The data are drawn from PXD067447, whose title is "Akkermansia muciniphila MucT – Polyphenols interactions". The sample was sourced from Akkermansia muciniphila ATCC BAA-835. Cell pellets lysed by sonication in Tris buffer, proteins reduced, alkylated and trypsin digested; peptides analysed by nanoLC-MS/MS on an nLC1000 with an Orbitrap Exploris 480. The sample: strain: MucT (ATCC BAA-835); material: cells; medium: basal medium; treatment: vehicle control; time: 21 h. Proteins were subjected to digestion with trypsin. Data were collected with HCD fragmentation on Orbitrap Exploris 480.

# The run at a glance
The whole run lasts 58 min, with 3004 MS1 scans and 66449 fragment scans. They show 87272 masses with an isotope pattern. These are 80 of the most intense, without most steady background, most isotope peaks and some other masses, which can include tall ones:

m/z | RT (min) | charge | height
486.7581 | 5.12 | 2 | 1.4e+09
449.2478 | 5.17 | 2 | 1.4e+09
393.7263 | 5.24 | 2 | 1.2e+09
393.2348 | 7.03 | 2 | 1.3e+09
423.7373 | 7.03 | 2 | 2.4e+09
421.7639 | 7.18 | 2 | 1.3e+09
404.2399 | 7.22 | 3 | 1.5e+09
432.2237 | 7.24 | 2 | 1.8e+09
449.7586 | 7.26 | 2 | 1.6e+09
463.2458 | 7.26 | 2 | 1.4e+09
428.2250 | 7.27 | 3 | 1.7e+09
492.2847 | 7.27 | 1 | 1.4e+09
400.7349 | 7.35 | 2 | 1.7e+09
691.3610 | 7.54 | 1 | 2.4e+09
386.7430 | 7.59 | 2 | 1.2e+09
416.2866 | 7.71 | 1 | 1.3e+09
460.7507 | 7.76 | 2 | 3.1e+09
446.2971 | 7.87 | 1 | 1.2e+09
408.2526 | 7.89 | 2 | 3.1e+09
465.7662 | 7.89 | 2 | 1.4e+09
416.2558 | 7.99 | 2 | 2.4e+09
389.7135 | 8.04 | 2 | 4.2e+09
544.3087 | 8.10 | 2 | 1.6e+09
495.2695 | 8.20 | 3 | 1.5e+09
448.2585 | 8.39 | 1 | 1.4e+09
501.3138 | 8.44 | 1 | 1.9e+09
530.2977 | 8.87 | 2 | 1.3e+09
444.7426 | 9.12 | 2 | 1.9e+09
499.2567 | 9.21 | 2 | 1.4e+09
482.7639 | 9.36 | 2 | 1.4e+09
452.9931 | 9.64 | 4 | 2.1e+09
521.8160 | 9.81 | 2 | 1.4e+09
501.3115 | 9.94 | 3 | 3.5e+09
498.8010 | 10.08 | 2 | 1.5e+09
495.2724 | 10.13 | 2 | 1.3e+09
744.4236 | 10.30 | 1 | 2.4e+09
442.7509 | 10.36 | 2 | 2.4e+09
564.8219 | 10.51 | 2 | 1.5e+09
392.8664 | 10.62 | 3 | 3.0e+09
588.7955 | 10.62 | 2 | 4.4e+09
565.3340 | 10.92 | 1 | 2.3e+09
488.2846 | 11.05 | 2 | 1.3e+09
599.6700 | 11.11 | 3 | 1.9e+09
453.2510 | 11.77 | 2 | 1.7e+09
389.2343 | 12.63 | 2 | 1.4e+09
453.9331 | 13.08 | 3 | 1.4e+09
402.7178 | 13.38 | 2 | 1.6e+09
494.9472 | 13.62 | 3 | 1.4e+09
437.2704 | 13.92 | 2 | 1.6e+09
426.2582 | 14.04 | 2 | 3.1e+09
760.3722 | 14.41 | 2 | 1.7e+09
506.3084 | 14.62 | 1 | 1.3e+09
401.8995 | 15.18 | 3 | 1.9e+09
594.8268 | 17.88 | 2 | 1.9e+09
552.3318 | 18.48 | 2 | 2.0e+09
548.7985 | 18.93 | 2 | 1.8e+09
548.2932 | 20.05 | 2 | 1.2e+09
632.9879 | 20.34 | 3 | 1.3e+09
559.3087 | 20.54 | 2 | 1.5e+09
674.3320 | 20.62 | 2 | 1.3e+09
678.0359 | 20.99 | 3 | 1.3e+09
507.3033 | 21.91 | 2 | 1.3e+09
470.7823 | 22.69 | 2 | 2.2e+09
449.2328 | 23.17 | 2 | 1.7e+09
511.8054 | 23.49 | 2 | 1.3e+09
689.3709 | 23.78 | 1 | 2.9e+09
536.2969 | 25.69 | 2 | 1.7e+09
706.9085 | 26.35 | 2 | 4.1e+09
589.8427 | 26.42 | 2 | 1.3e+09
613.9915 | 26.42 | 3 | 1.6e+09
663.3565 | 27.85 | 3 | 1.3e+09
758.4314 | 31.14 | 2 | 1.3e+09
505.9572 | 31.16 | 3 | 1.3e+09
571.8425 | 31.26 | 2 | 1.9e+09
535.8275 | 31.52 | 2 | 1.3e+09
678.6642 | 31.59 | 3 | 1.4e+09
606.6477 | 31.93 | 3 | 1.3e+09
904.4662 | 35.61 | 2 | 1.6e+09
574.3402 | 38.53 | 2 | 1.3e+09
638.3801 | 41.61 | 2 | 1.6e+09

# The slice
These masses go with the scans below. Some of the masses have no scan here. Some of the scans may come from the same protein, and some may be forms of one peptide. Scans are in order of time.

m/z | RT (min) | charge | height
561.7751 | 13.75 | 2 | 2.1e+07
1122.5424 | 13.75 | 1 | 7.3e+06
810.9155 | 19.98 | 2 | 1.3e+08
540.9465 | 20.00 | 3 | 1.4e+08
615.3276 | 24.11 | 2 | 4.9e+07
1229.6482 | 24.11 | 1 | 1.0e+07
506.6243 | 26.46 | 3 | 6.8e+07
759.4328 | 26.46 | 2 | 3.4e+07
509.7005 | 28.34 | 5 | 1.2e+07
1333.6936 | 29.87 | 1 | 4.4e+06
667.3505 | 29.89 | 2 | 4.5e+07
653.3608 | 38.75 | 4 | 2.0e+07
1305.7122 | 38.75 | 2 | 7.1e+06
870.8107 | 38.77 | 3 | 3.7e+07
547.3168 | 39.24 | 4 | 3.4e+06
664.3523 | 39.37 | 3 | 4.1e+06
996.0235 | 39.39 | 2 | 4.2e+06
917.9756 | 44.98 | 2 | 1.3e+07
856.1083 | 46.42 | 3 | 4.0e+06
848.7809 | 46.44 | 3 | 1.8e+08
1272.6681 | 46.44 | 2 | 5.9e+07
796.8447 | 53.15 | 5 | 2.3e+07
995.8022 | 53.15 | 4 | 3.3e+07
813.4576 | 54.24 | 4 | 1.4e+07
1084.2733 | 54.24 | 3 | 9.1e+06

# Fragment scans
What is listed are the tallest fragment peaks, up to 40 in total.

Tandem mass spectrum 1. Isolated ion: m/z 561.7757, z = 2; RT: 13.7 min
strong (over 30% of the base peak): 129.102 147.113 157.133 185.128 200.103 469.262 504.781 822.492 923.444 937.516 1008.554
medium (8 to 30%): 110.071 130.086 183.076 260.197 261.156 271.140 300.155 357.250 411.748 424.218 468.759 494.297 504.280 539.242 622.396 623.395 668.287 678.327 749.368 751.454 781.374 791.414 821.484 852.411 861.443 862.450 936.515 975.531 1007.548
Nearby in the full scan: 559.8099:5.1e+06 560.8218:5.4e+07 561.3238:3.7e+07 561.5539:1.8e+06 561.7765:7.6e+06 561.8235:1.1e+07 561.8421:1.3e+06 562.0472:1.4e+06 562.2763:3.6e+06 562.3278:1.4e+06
Call: AQAALEDYNK
Certainty: almost certain, 99%
Fragment assignments:
* 129.102 = y1-H2O
* 130.086 = y1-NH3
* 147.113 = y1
* 183.076 = b2-NH3
* 200.103 = b2
* 261.156 = y2
* 271.140 = b3
* 424.218 = y3
* 539.242 = y4
* 668.287 = y5
* 781.374 = y6
* 852.411 = y7
* 923.444 = y8
Probably mixed in: IADAQKYALK, charge 2, m/z 560.82; its peaks: b2 185.128, y2 260.197, b3 300.155, y4 494.297, y5 622.396, y7 821.484, b8 861.443, y8 936.515, y9 1007.548

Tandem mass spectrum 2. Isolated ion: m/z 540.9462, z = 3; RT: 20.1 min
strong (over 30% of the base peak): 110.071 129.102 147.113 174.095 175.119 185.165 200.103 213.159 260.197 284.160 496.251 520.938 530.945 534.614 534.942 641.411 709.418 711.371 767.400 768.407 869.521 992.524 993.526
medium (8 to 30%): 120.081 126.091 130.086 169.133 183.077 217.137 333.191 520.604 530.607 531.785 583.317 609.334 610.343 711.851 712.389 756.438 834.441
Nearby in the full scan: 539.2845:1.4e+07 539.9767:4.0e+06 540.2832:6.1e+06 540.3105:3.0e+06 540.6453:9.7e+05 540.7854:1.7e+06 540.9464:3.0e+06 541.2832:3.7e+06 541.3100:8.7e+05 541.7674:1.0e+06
Call: AQAALEDYNKAADLK
Certainty: about even, 60%
Fragment assignments:
* 129.102 = y1-H2O
* 130.086 = y1-NH3
* 147.113 = y1
* 183.077 = b2-NH3
* 200.103 = b2
* 260.197 = y2
* 534.942 = prec-H2O+++
* 711.371 = y13++

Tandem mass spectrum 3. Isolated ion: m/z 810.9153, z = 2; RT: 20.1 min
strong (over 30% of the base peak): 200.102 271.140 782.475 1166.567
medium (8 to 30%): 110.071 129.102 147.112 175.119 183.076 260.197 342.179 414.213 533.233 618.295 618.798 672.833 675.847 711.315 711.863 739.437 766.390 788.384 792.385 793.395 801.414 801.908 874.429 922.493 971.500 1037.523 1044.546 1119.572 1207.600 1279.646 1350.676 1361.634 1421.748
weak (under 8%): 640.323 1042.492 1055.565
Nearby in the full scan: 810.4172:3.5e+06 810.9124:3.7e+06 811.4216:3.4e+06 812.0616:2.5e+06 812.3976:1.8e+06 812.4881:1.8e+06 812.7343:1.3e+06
Compared with scan 1, this peptide measures about 498.28 Da heavier. The peaks in common include that scan's b2, b3 and y1. Moved by the same mass: scan 1's y3 to 922.493 (y8 here), y4 to 1037.523 (y9 here), y5 to 1166.567 (y10 here), y6 to 1279.646 (y11 here), y7 to 1350.676 (y12 here).
Call: AQAALEDYNKAADLK
Certainty: almost certain, 99%
Fragment assignments:
* 129.102 = y1-H2O
* 147.112 = y1
* 183.076 = b2-NH3
* 200.102 = b2
* 260.197 = y2
* 271.140 = b3
* 342.179 = b4
* 640.323 = y11++
* 675.847 = y12++
* 766.390 = y14-H2O++
* 801.908 = prec-H2O++
* 922.493 = y8
* 1037.523 = y9
* 1166.567 = y10
* 1279.646 = y11
* 1350.676 = y12
* 1361.634 = b13
* 1421.748 = y13

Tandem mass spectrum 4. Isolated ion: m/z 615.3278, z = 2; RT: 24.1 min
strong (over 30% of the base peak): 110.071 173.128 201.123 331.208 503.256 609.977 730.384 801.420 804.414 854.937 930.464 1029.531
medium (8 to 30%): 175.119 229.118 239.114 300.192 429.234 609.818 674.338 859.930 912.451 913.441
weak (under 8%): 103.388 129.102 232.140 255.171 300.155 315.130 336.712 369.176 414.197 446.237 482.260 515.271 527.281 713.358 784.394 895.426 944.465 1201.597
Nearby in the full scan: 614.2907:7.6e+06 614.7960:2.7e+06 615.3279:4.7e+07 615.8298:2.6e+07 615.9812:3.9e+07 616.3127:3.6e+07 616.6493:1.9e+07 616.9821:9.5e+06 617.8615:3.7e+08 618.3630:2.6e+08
Call: SIVEANIGDVGR
Certainty: almost certain, 99%
Fragment assignments:
* 173.128 = a2
* 175.119 = y1
* 201.123 = b2
* 229.118 = int. VE
* 232.140 = y2
* 300.155 = int. VEA
* 300.192 = b3
* 315.130 = int. EAN
* 331.208 = y3
* 414.197 = int. VEAN
* 429.234 = b4
* 446.237 = y4
* 482.260 = b5-H2O
* 503.256 = y5
* 515.271 = y10++
* 713.358 = y7-NH3
* 730.384 = y7
* 784.394 = y8-NH3
* 801.420 = y8
* 912.451 = y9-H2O
* 913.441 = y9-NH3
* 930.464 = y9
* 1029.531 = y10

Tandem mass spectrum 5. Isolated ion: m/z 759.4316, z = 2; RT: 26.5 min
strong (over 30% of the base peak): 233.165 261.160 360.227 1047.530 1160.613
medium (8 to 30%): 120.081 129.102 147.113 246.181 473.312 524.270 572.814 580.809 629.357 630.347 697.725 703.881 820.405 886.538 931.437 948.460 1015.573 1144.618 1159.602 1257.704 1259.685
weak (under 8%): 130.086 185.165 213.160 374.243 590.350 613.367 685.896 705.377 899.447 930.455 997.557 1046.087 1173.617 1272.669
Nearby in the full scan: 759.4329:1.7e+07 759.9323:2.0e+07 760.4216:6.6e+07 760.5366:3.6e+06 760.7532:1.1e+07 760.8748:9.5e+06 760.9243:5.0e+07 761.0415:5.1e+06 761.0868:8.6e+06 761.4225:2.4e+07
Call: FLIEEGQDKVLVK
Certainty: almost certain, 99%
Fragment assignments:
* 120.081 = imm F
* 129.102 = y1-H2O
* 130.086 = y1-NH3
* 147.113 = y1
* 185.165 = int. VL-CO
* 213.160 = int. VL
* 233.165 = a2
* 246.181 = y2
* 261.160 = b2
* 374.243 = b3
* 572.814 = y10++
* 629.357 = y11++
* 685.896 = y12++
* 886.538 = y8
* 1015.573 = y9
* 1144.618 = y10
* 1159.602 = b10
* 1257.704 = y11
Probably mixed in: IFVIVQDDKDLSK, charge 2, m/z 760.42; its peaks: b3 360.227, b4 473.312, y5 590.350, y6 705.377, y7 820.405, y8 948.460, y9 1047.530, y10 1160.613, b10 1173.617, y11 1259.685

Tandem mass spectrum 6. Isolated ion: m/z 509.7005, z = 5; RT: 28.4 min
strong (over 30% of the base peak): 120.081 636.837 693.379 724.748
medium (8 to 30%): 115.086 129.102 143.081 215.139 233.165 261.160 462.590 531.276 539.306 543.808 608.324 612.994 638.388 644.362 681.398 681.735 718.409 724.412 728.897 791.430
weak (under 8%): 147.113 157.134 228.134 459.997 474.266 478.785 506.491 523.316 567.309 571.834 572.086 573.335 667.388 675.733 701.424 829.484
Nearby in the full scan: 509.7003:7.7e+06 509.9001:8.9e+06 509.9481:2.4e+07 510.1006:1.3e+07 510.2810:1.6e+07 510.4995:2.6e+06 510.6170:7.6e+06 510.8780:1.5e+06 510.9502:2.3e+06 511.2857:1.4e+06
Call: FLIEEGQDKVLVKHLKHELLR
Certainty: highly likely, 90%
Fragment assignments:
* 120.081 = imm F
* 233.165 = a2
* 261.160 = b2
* 523.316 = y8++
* 636.837 = b11++
* 638.388 = y16+++
* 667.388 = y5
* 681.398 = y17+++
* 681.735 = y17+++ 13C
* 724.412 = y18+++
* 724.748 = y18+++ 13C
Probably mixed in: AALGEAWQKVANAAK, charge 3, m/z 509.95; its peaks: b2 143.081, y1 147.113, y5 474.266, y6 573.335, y7 701.424, y8 829.484

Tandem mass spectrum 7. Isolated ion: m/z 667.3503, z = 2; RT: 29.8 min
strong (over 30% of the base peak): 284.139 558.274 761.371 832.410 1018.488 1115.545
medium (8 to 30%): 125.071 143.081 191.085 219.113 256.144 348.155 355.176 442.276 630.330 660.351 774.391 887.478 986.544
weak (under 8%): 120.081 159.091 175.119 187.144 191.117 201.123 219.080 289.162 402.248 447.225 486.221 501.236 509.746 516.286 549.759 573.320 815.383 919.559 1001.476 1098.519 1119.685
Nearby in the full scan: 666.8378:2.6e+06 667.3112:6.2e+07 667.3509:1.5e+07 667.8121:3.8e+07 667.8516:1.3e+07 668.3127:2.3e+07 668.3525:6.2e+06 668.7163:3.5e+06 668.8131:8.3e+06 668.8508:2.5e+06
Call: FAEVLNSMPAVR
Certainty: almost certain, 99%
Fragment assignments:
* 120.081 = imm F
* 175.119 = y1
* 191.117 = a2
* 219.113 = b2
* 348.155 = b3
* 442.276 = y4
* 447.225 = b4
* 573.320 = y5
* 660.351 = y6
* 774.391 = y7
* 887.478 = y8
* 986.544 = y9
Probably mixed in: SMPWAMNNINR, charge 2, m/z 667.31; its peaks: b2 219.080, y2 289.162, y3 402.248, y4 516.286, y5 630.330, y6 761.371, y7 832.410, y8 1018.488, y9 1115.545

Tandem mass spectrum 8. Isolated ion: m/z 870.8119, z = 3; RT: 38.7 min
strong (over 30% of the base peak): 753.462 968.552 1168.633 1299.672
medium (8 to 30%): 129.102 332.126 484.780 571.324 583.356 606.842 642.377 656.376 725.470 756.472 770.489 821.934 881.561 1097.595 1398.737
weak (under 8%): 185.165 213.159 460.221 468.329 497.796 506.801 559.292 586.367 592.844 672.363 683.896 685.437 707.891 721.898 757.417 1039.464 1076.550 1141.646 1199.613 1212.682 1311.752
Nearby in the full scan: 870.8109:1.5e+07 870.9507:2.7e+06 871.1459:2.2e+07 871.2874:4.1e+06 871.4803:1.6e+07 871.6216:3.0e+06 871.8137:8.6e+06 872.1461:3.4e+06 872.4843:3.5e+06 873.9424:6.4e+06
Call: VRVLDGIKMEAVMAEPDAVNALIR
Certainty: almost certain, 99%
Fragment assignments:
* 185.165 = int. VL-CO
* 213.159 = int. VL
* 332.126 = int. MEA
* 460.221 = int. KMEA
* 468.329 = b4
* 484.780 = y9++
* 497.796 = b9-H2O++
* 506.801 = b9++
* 571.324 = b10++
* 583.356 = b5
* 586.367 = y5
* 606.842 = b11++
* 656.376 = b12++
* 685.437 = y6
* 721.898 = b13++
* 725.470 = a7
* 753.462 = b7
* 756.472 = y7
* 757.417 = b14++
* 821.934 = b15++
* 881.561 = b8
* 968.552 = y9
* 1097.595 = y10
* 1141.646 = b10
* 1168.633 = y11
* 1212.682 = b11
* 1299.672 = y12
* 1311.752 = b12
* 1398.737 = y13

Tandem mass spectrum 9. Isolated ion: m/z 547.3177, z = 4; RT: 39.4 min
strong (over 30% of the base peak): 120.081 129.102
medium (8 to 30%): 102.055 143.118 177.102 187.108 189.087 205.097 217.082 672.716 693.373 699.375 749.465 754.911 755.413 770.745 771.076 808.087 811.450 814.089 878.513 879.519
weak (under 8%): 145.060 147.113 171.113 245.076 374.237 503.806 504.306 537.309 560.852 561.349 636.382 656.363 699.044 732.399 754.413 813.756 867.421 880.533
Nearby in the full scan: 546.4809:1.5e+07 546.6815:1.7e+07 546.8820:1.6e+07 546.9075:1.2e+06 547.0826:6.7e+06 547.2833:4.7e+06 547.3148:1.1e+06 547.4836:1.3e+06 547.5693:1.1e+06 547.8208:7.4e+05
Call: AVGEIAKFLIEEGQDKVLVK
Certainty: about even, 60%
Fragment assignments:
* 102.055 = imm E
* 120.081 = imm F
* 129.102 = y1-H2O
* 143.118 = a2
* 147.113 = y1
* 171.113 = b2
* 672.716 = y18+++

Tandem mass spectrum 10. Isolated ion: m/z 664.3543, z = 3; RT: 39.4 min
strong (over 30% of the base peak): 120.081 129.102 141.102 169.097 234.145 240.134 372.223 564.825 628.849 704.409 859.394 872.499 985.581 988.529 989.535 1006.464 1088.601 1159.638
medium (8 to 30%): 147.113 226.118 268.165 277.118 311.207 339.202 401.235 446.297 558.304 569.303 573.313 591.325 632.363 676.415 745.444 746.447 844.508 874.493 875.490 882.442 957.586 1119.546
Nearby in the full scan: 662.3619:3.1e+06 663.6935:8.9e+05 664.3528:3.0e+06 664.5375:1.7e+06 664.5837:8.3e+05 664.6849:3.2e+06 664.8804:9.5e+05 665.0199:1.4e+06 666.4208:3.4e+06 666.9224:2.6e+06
Call: RVYATLPAIFGEDWPQK
Certainty: almost certain, 99%
Fragment assignments:
* 120.081 = b2-NH3++
* 129.102 = y1-H2O
* 147.113 = y1
* 372.223 = y3
* 401.235 = b7++
* 558.304 = y4
* 573.313 = b5-H2O
* 591.325 = b5
* 676.415 = a6
* 704.409 = b6
* 844.508 = a8
* 859.394 = y7
* 872.499 = b8
* 957.586 = a9
* 985.581 = b9
* 1006.464 = y8
* 1119.546 = y9

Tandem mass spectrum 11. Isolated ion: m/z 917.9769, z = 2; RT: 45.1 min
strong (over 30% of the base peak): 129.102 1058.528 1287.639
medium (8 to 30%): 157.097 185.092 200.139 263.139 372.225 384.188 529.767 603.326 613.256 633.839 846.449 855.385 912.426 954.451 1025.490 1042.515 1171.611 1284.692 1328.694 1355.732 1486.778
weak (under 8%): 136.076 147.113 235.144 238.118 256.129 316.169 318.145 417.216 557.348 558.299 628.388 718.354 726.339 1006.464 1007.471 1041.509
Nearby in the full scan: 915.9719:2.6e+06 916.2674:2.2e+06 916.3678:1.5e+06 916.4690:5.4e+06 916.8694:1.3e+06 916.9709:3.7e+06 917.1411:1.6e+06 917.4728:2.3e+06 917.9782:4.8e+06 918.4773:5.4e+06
Against scan 10, the neutral mass is about 156.10 Da lighter. Shared peaks include scan 10's y1, y3, y4 and y8.
Call: VYATLPAIFGEDWPQK
Certainty: highly likely, 90%
Fragment assignments:
* 129.102 = y1-H2O
* 136.076 = imm Y
* 147.113 = y1
* 235.144 = a2
* 263.139 = b2
* 316.169 = b3-H2O
* 372.225 = y3
* 417.216 = b4-H2O
* 558.299 = y4
* 1006.464 = y8
* 1007.471 = y8 13C
* 1287.639 = y11

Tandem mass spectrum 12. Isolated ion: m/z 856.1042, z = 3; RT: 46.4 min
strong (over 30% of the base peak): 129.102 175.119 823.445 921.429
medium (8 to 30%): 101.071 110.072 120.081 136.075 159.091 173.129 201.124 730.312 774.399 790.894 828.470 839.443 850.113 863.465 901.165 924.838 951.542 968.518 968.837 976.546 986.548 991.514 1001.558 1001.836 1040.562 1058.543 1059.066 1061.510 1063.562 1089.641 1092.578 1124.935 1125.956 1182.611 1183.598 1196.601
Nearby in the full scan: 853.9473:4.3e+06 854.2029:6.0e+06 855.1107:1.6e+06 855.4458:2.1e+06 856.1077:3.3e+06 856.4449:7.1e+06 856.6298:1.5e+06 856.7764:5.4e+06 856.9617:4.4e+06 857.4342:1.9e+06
Call: SIVEANIGDVGRFAEVLNSMPAVR + a sodium ion in place of a proton (+21.982 Da) (site open)
Certainty: about even, 40%
Fragment assignments:
* 120.081 = imm F
* 173.129 = a2
* 175.119 = y1
* 201.124 = b2
* 774.399 = y7
* 790.894 = b15++
* 823.445 = y15++
* 921.429 = b9
* 986.548 = y9
* 1058.543 = y20++
* 1183.598 = y22++
* 1196.601 = b23++

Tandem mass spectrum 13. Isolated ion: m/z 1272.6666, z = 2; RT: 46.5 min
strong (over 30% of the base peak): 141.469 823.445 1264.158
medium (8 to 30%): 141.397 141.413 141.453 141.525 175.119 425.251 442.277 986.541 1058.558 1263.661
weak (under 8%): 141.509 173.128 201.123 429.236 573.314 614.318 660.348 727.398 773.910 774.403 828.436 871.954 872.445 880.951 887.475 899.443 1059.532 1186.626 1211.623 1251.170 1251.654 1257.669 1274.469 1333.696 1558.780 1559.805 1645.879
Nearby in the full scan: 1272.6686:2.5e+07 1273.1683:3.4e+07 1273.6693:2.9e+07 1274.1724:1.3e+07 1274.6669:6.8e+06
Compared with scan 7, the neutral mass is about 1210.63 Da heavier. Shared peaks include scan 7's y1, y4, y5, y6, y7, y8 and y9. Shifted by that mass: scan 7's b3 to 1558.780 (b15 here).
Call: SIVEANIGDVGRFAEVLNSMPAVR
Certainty: almost certain, 99%
Fragment assignments:
* 173.128 = a2
* 175.119 = y1
* 201.123 = b2
* 425.251 = y4-NH3
* 429.236 = b4
* 442.277 = y4
* 573.314 = y5
* 614.318 = b6
* 660.348 = y6
* 727.398 = b7
* 773.910 = y14++
* 774.403 = y7
* 823.445 = y15++
* 871.954 = y16-H2O++
* 872.445 = y16-NH3++
* 880.951 = y16++
* 887.475 = y8
* 899.443 = b9
* 986.541 = y9
* 1058.558 = y20++
* 1186.626 = y11
* 1211.623 = b12
* 1263.661 = prec-H2O++
* 1264.158 = prec-NH3++
* 1333.696 = y12
* 1558.780 = b15
* 1645.879 = y15

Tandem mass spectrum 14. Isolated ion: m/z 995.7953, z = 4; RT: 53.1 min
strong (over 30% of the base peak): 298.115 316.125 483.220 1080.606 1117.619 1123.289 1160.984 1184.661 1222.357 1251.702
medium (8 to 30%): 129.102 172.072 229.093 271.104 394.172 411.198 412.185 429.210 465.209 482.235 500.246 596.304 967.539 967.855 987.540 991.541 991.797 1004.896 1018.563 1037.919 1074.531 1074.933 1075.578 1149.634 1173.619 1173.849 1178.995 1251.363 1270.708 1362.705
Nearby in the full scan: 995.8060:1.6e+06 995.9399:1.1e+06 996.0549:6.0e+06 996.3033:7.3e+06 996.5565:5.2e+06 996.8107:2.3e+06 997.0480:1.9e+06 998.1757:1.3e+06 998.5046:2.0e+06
Call: NGGSLALQQVLELAVLRDDLIASLKNTEAAKEAYPLR
Certainty: highly likely, 90%
Fragment assignments:
* 172.072 = b2
* 229.093 = b3
* 298.115 = b4-H2O
* 316.125 = b4
* 411.198 = b5-H2O
* 412.185 = b5-NH3
* 429.210 = b5
* 482.235 = b6-H2O
* 483.220 = b6-NH3
* 500.246 = b6
* 596.304 = b7-NH3
* 991.541 = prec-NH3++++
* 991.797 = prec-NH3++++ 13C
* 1004.896 = y27+++
* 1018.563 = y9
* 1037.919 = y28+++
* 1080.606 = y29+++
* 1123.289 = y30+++
* 1160.984 = y31+++
* 1184.661 = y32+++
* 1222.357 = y33+++
* 1251.363 = y34+++
* 1251.702 = y34+++ 13C
* 1362.705 = y12

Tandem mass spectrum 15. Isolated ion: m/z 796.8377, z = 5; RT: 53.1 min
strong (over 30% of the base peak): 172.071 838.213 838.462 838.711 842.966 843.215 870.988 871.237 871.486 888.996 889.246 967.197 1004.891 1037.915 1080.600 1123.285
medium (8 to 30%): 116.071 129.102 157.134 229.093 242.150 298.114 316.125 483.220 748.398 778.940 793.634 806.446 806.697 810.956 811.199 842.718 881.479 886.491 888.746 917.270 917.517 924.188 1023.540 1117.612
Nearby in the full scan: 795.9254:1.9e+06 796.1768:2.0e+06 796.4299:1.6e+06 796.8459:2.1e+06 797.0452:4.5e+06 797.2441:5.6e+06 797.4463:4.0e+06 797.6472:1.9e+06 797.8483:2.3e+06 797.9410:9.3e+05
Same neutral mass as scan 14, at another charge and at about the same time. Shared peaks include scan 14's b2, b3, b4, y27+++, y28+++, y29+++ and y30+++.
Call: NGGSLALQQVLELAVLRDDLIASLKNTEAAKEAYPLR
Certainty: highly likely, 90%
Fragment assignments:
* 172.071 = b2
* 229.093 = b3
* 298.114 = b4-H2O
* 316.125 = b4
* 483.220 = b6-NH3
* 748.398 = y6
* 881.479 = y16++
* 886.491 = y24+++
* 924.188 = y25+++
* 967.197 = y26+++
* 1004.891 = y27+++
* 1037.915 = y28+++
* 1080.600 = y29+++
* 1123.285 = y30+++

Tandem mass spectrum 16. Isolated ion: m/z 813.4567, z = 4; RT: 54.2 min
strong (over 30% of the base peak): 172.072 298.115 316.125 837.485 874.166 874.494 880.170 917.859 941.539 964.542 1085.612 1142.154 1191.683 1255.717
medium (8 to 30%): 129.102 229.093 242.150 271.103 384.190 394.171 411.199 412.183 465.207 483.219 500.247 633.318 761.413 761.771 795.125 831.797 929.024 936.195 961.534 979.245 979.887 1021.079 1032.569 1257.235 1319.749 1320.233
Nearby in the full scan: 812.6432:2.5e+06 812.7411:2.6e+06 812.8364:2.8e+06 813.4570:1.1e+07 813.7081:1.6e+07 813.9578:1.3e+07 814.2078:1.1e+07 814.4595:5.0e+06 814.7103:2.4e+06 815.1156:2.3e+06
Compared with scan 14, the neutral mass is about 729.35 Da lighter. Recurring here: that scan's b2, b3, b4 and b6. Shifted by that mass, divided by the ion's charge: that scan's y27+++ to 761.771 (y21+++ here), y29+++ to 837.485 (y23+++ here), y30+++ to 880.170 (y24+++ here), y31+++ to 917.859 (y25+++ here), y32+++ to 941.539 (y26+++ here).
Call: NGGSLALQQVLELAVLRDDLIASLKNTEAAK
Certainty: almost certain, 99%
Fragment assignments:
* 129.102 = y1-H2O
* 172.072 = b2
* 229.093 = b3
* 242.150 = int. LQ
* 298.115 = b4-H2O
* 316.125 = b4
* 411.199 = b5-H2O
* 412.183 = b5-NH3
* 483.219 = b6-NH3
* 500.247 = b6
* 633.318 = y6
* 761.413 = y7
* 761.771 = y21+++
* 837.485 = y23+++
* 874.494 = y8
* 880.170 = y24+++
* 917.859 = y25+++
* 929.024 = y17++
* 941.539 = y26+++
* 961.534 = y9
* 964.542 = y18++
* 979.245 = y27+++
* 1021.079 = y19++
* 1032.569 = y10
* 1085.612 = y20++
* 1142.154 = y21++
* 1191.683 = y22++
* 1255.717 = y23++
* 1319.749 = y24++

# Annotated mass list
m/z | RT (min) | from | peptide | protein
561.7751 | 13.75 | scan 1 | AQAALEDYNK | GreA/GreB family elongation factor (B2UNZ9)
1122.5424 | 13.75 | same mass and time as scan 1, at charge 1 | AQAALEDYNK | GreA/GreB family elongation factor (B2UNZ9)
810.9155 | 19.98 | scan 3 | AQAALEDYNKAADLK | GreA/GreB family elongation factor (B2UNZ9)
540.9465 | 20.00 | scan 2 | AQAALEDYNKAADLK (uncertain) | GreA/GreB family elongation factor (B2UNZ9), if the peptide is right
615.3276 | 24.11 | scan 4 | SIVEANIGDVGR | GreA/GreB family elongation factor (B2UNZ9)
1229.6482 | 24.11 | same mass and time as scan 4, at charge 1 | SIVEANIGDVGR | GreA/GreB family elongation factor (B2UNZ9)
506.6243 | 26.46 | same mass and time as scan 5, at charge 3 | FLIEEGQDKVLVK | GreA/GreB family elongation factor (B2UNZ9)
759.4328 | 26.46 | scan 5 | FLIEEGQDKVLVK | GreA/GreB family elongation factor (B2UNZ9)
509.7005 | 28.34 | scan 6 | FLIEEGQDKVLVKHLKHELLR | GreA/GreB family elongation factor (B2UNZ9)
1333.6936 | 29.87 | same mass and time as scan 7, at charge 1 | FAEVLNSMPAVR | GreA/GreB family elongation factor (B2UNZ9)
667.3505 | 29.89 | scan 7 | FAEVLNSMPAVR | GreA/GreB family elongation factor (B2UNZ9)
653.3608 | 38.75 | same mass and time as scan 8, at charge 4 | VRVLDGIKMEAVMAEPDAVNALIR | GreA/GreB family elongation factor (B2UNZ9)
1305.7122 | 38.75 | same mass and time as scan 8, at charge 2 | VRVLDGIKMEAVMAEPDAVNALIR | GreA/GreB family elongation factor (B2UNZ9)
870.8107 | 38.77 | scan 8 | VRVLDGIKMEAVMAEPDAVNALIR | GreA/GreB family elongation factor (B2UNZ9)
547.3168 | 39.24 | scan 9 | AVGEIAKFLIEEGQDKVLVK (uncertain) | GreA/GreB family elongation factor (B2UNZ9), if the peptide is right
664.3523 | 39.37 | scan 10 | RVYATLPAIFGEDWPQK | GreA/GreB family elongation factor (B2UNZ9)
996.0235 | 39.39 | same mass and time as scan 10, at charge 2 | RVYATLPAIFGEDWPQK | GreA/GreB family elongation factor (B2UNZ9)
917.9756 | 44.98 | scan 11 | VYATLPAIFGEDWPQK | GreA/GreB family elongation factor (B2UNZ9)
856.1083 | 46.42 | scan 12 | SIVEANIGDVGRFAEVLNSMPAVR plus a sodium ion in place of a proton (+21.982 Da), site not determined (only a guess) | GreA/GreB family elongation factor (B2UNZ9), if the peptide is right
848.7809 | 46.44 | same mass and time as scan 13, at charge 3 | SIVEANIGDVGRFAEVLNSMPAVR | GreA/GreB family elongation factor (B2UNZ9)
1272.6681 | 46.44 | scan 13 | SIVEANIGDVGRFAEVLNSMPAVR | GreA/GreB family elongation factor (B2UNZ9)
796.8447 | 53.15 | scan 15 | NGGSLALQQVLELAVLRDDLIASLKNTEAAKEAYPLR | GreA/GreB family elongation factor (B2UNZ9)
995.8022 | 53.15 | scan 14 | NGGSLALQQVLELAVLRDDLIASLKNTEAAKEAYPLR | GreA/GreB family elongation factor (B2UNZ9)
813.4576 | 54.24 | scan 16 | NGGSLALQQVLELAVLRDDLIASLKNTEAAK | GreA/GreB family elongation factor (B2UNZ9)
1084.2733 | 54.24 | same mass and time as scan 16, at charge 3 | NGGSLALQQVLELAVLRDDLIASLKNTEAAK | GreA/GreB family elongation factor (B2UNZ9)

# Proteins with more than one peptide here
- Scans 1, 3, 4, 5, 6, 7, 8, 10, 11, 13, 14, 15 and 16: 12 peptides of GreA/GreB family elongation factor (Amuc_0531, B2UNZ9). These scans cover residues 170-184, 187-210, 218-278, 281-297 and 316-336 of its 615 residues. Scans 2, 9 and 12 may belong here too.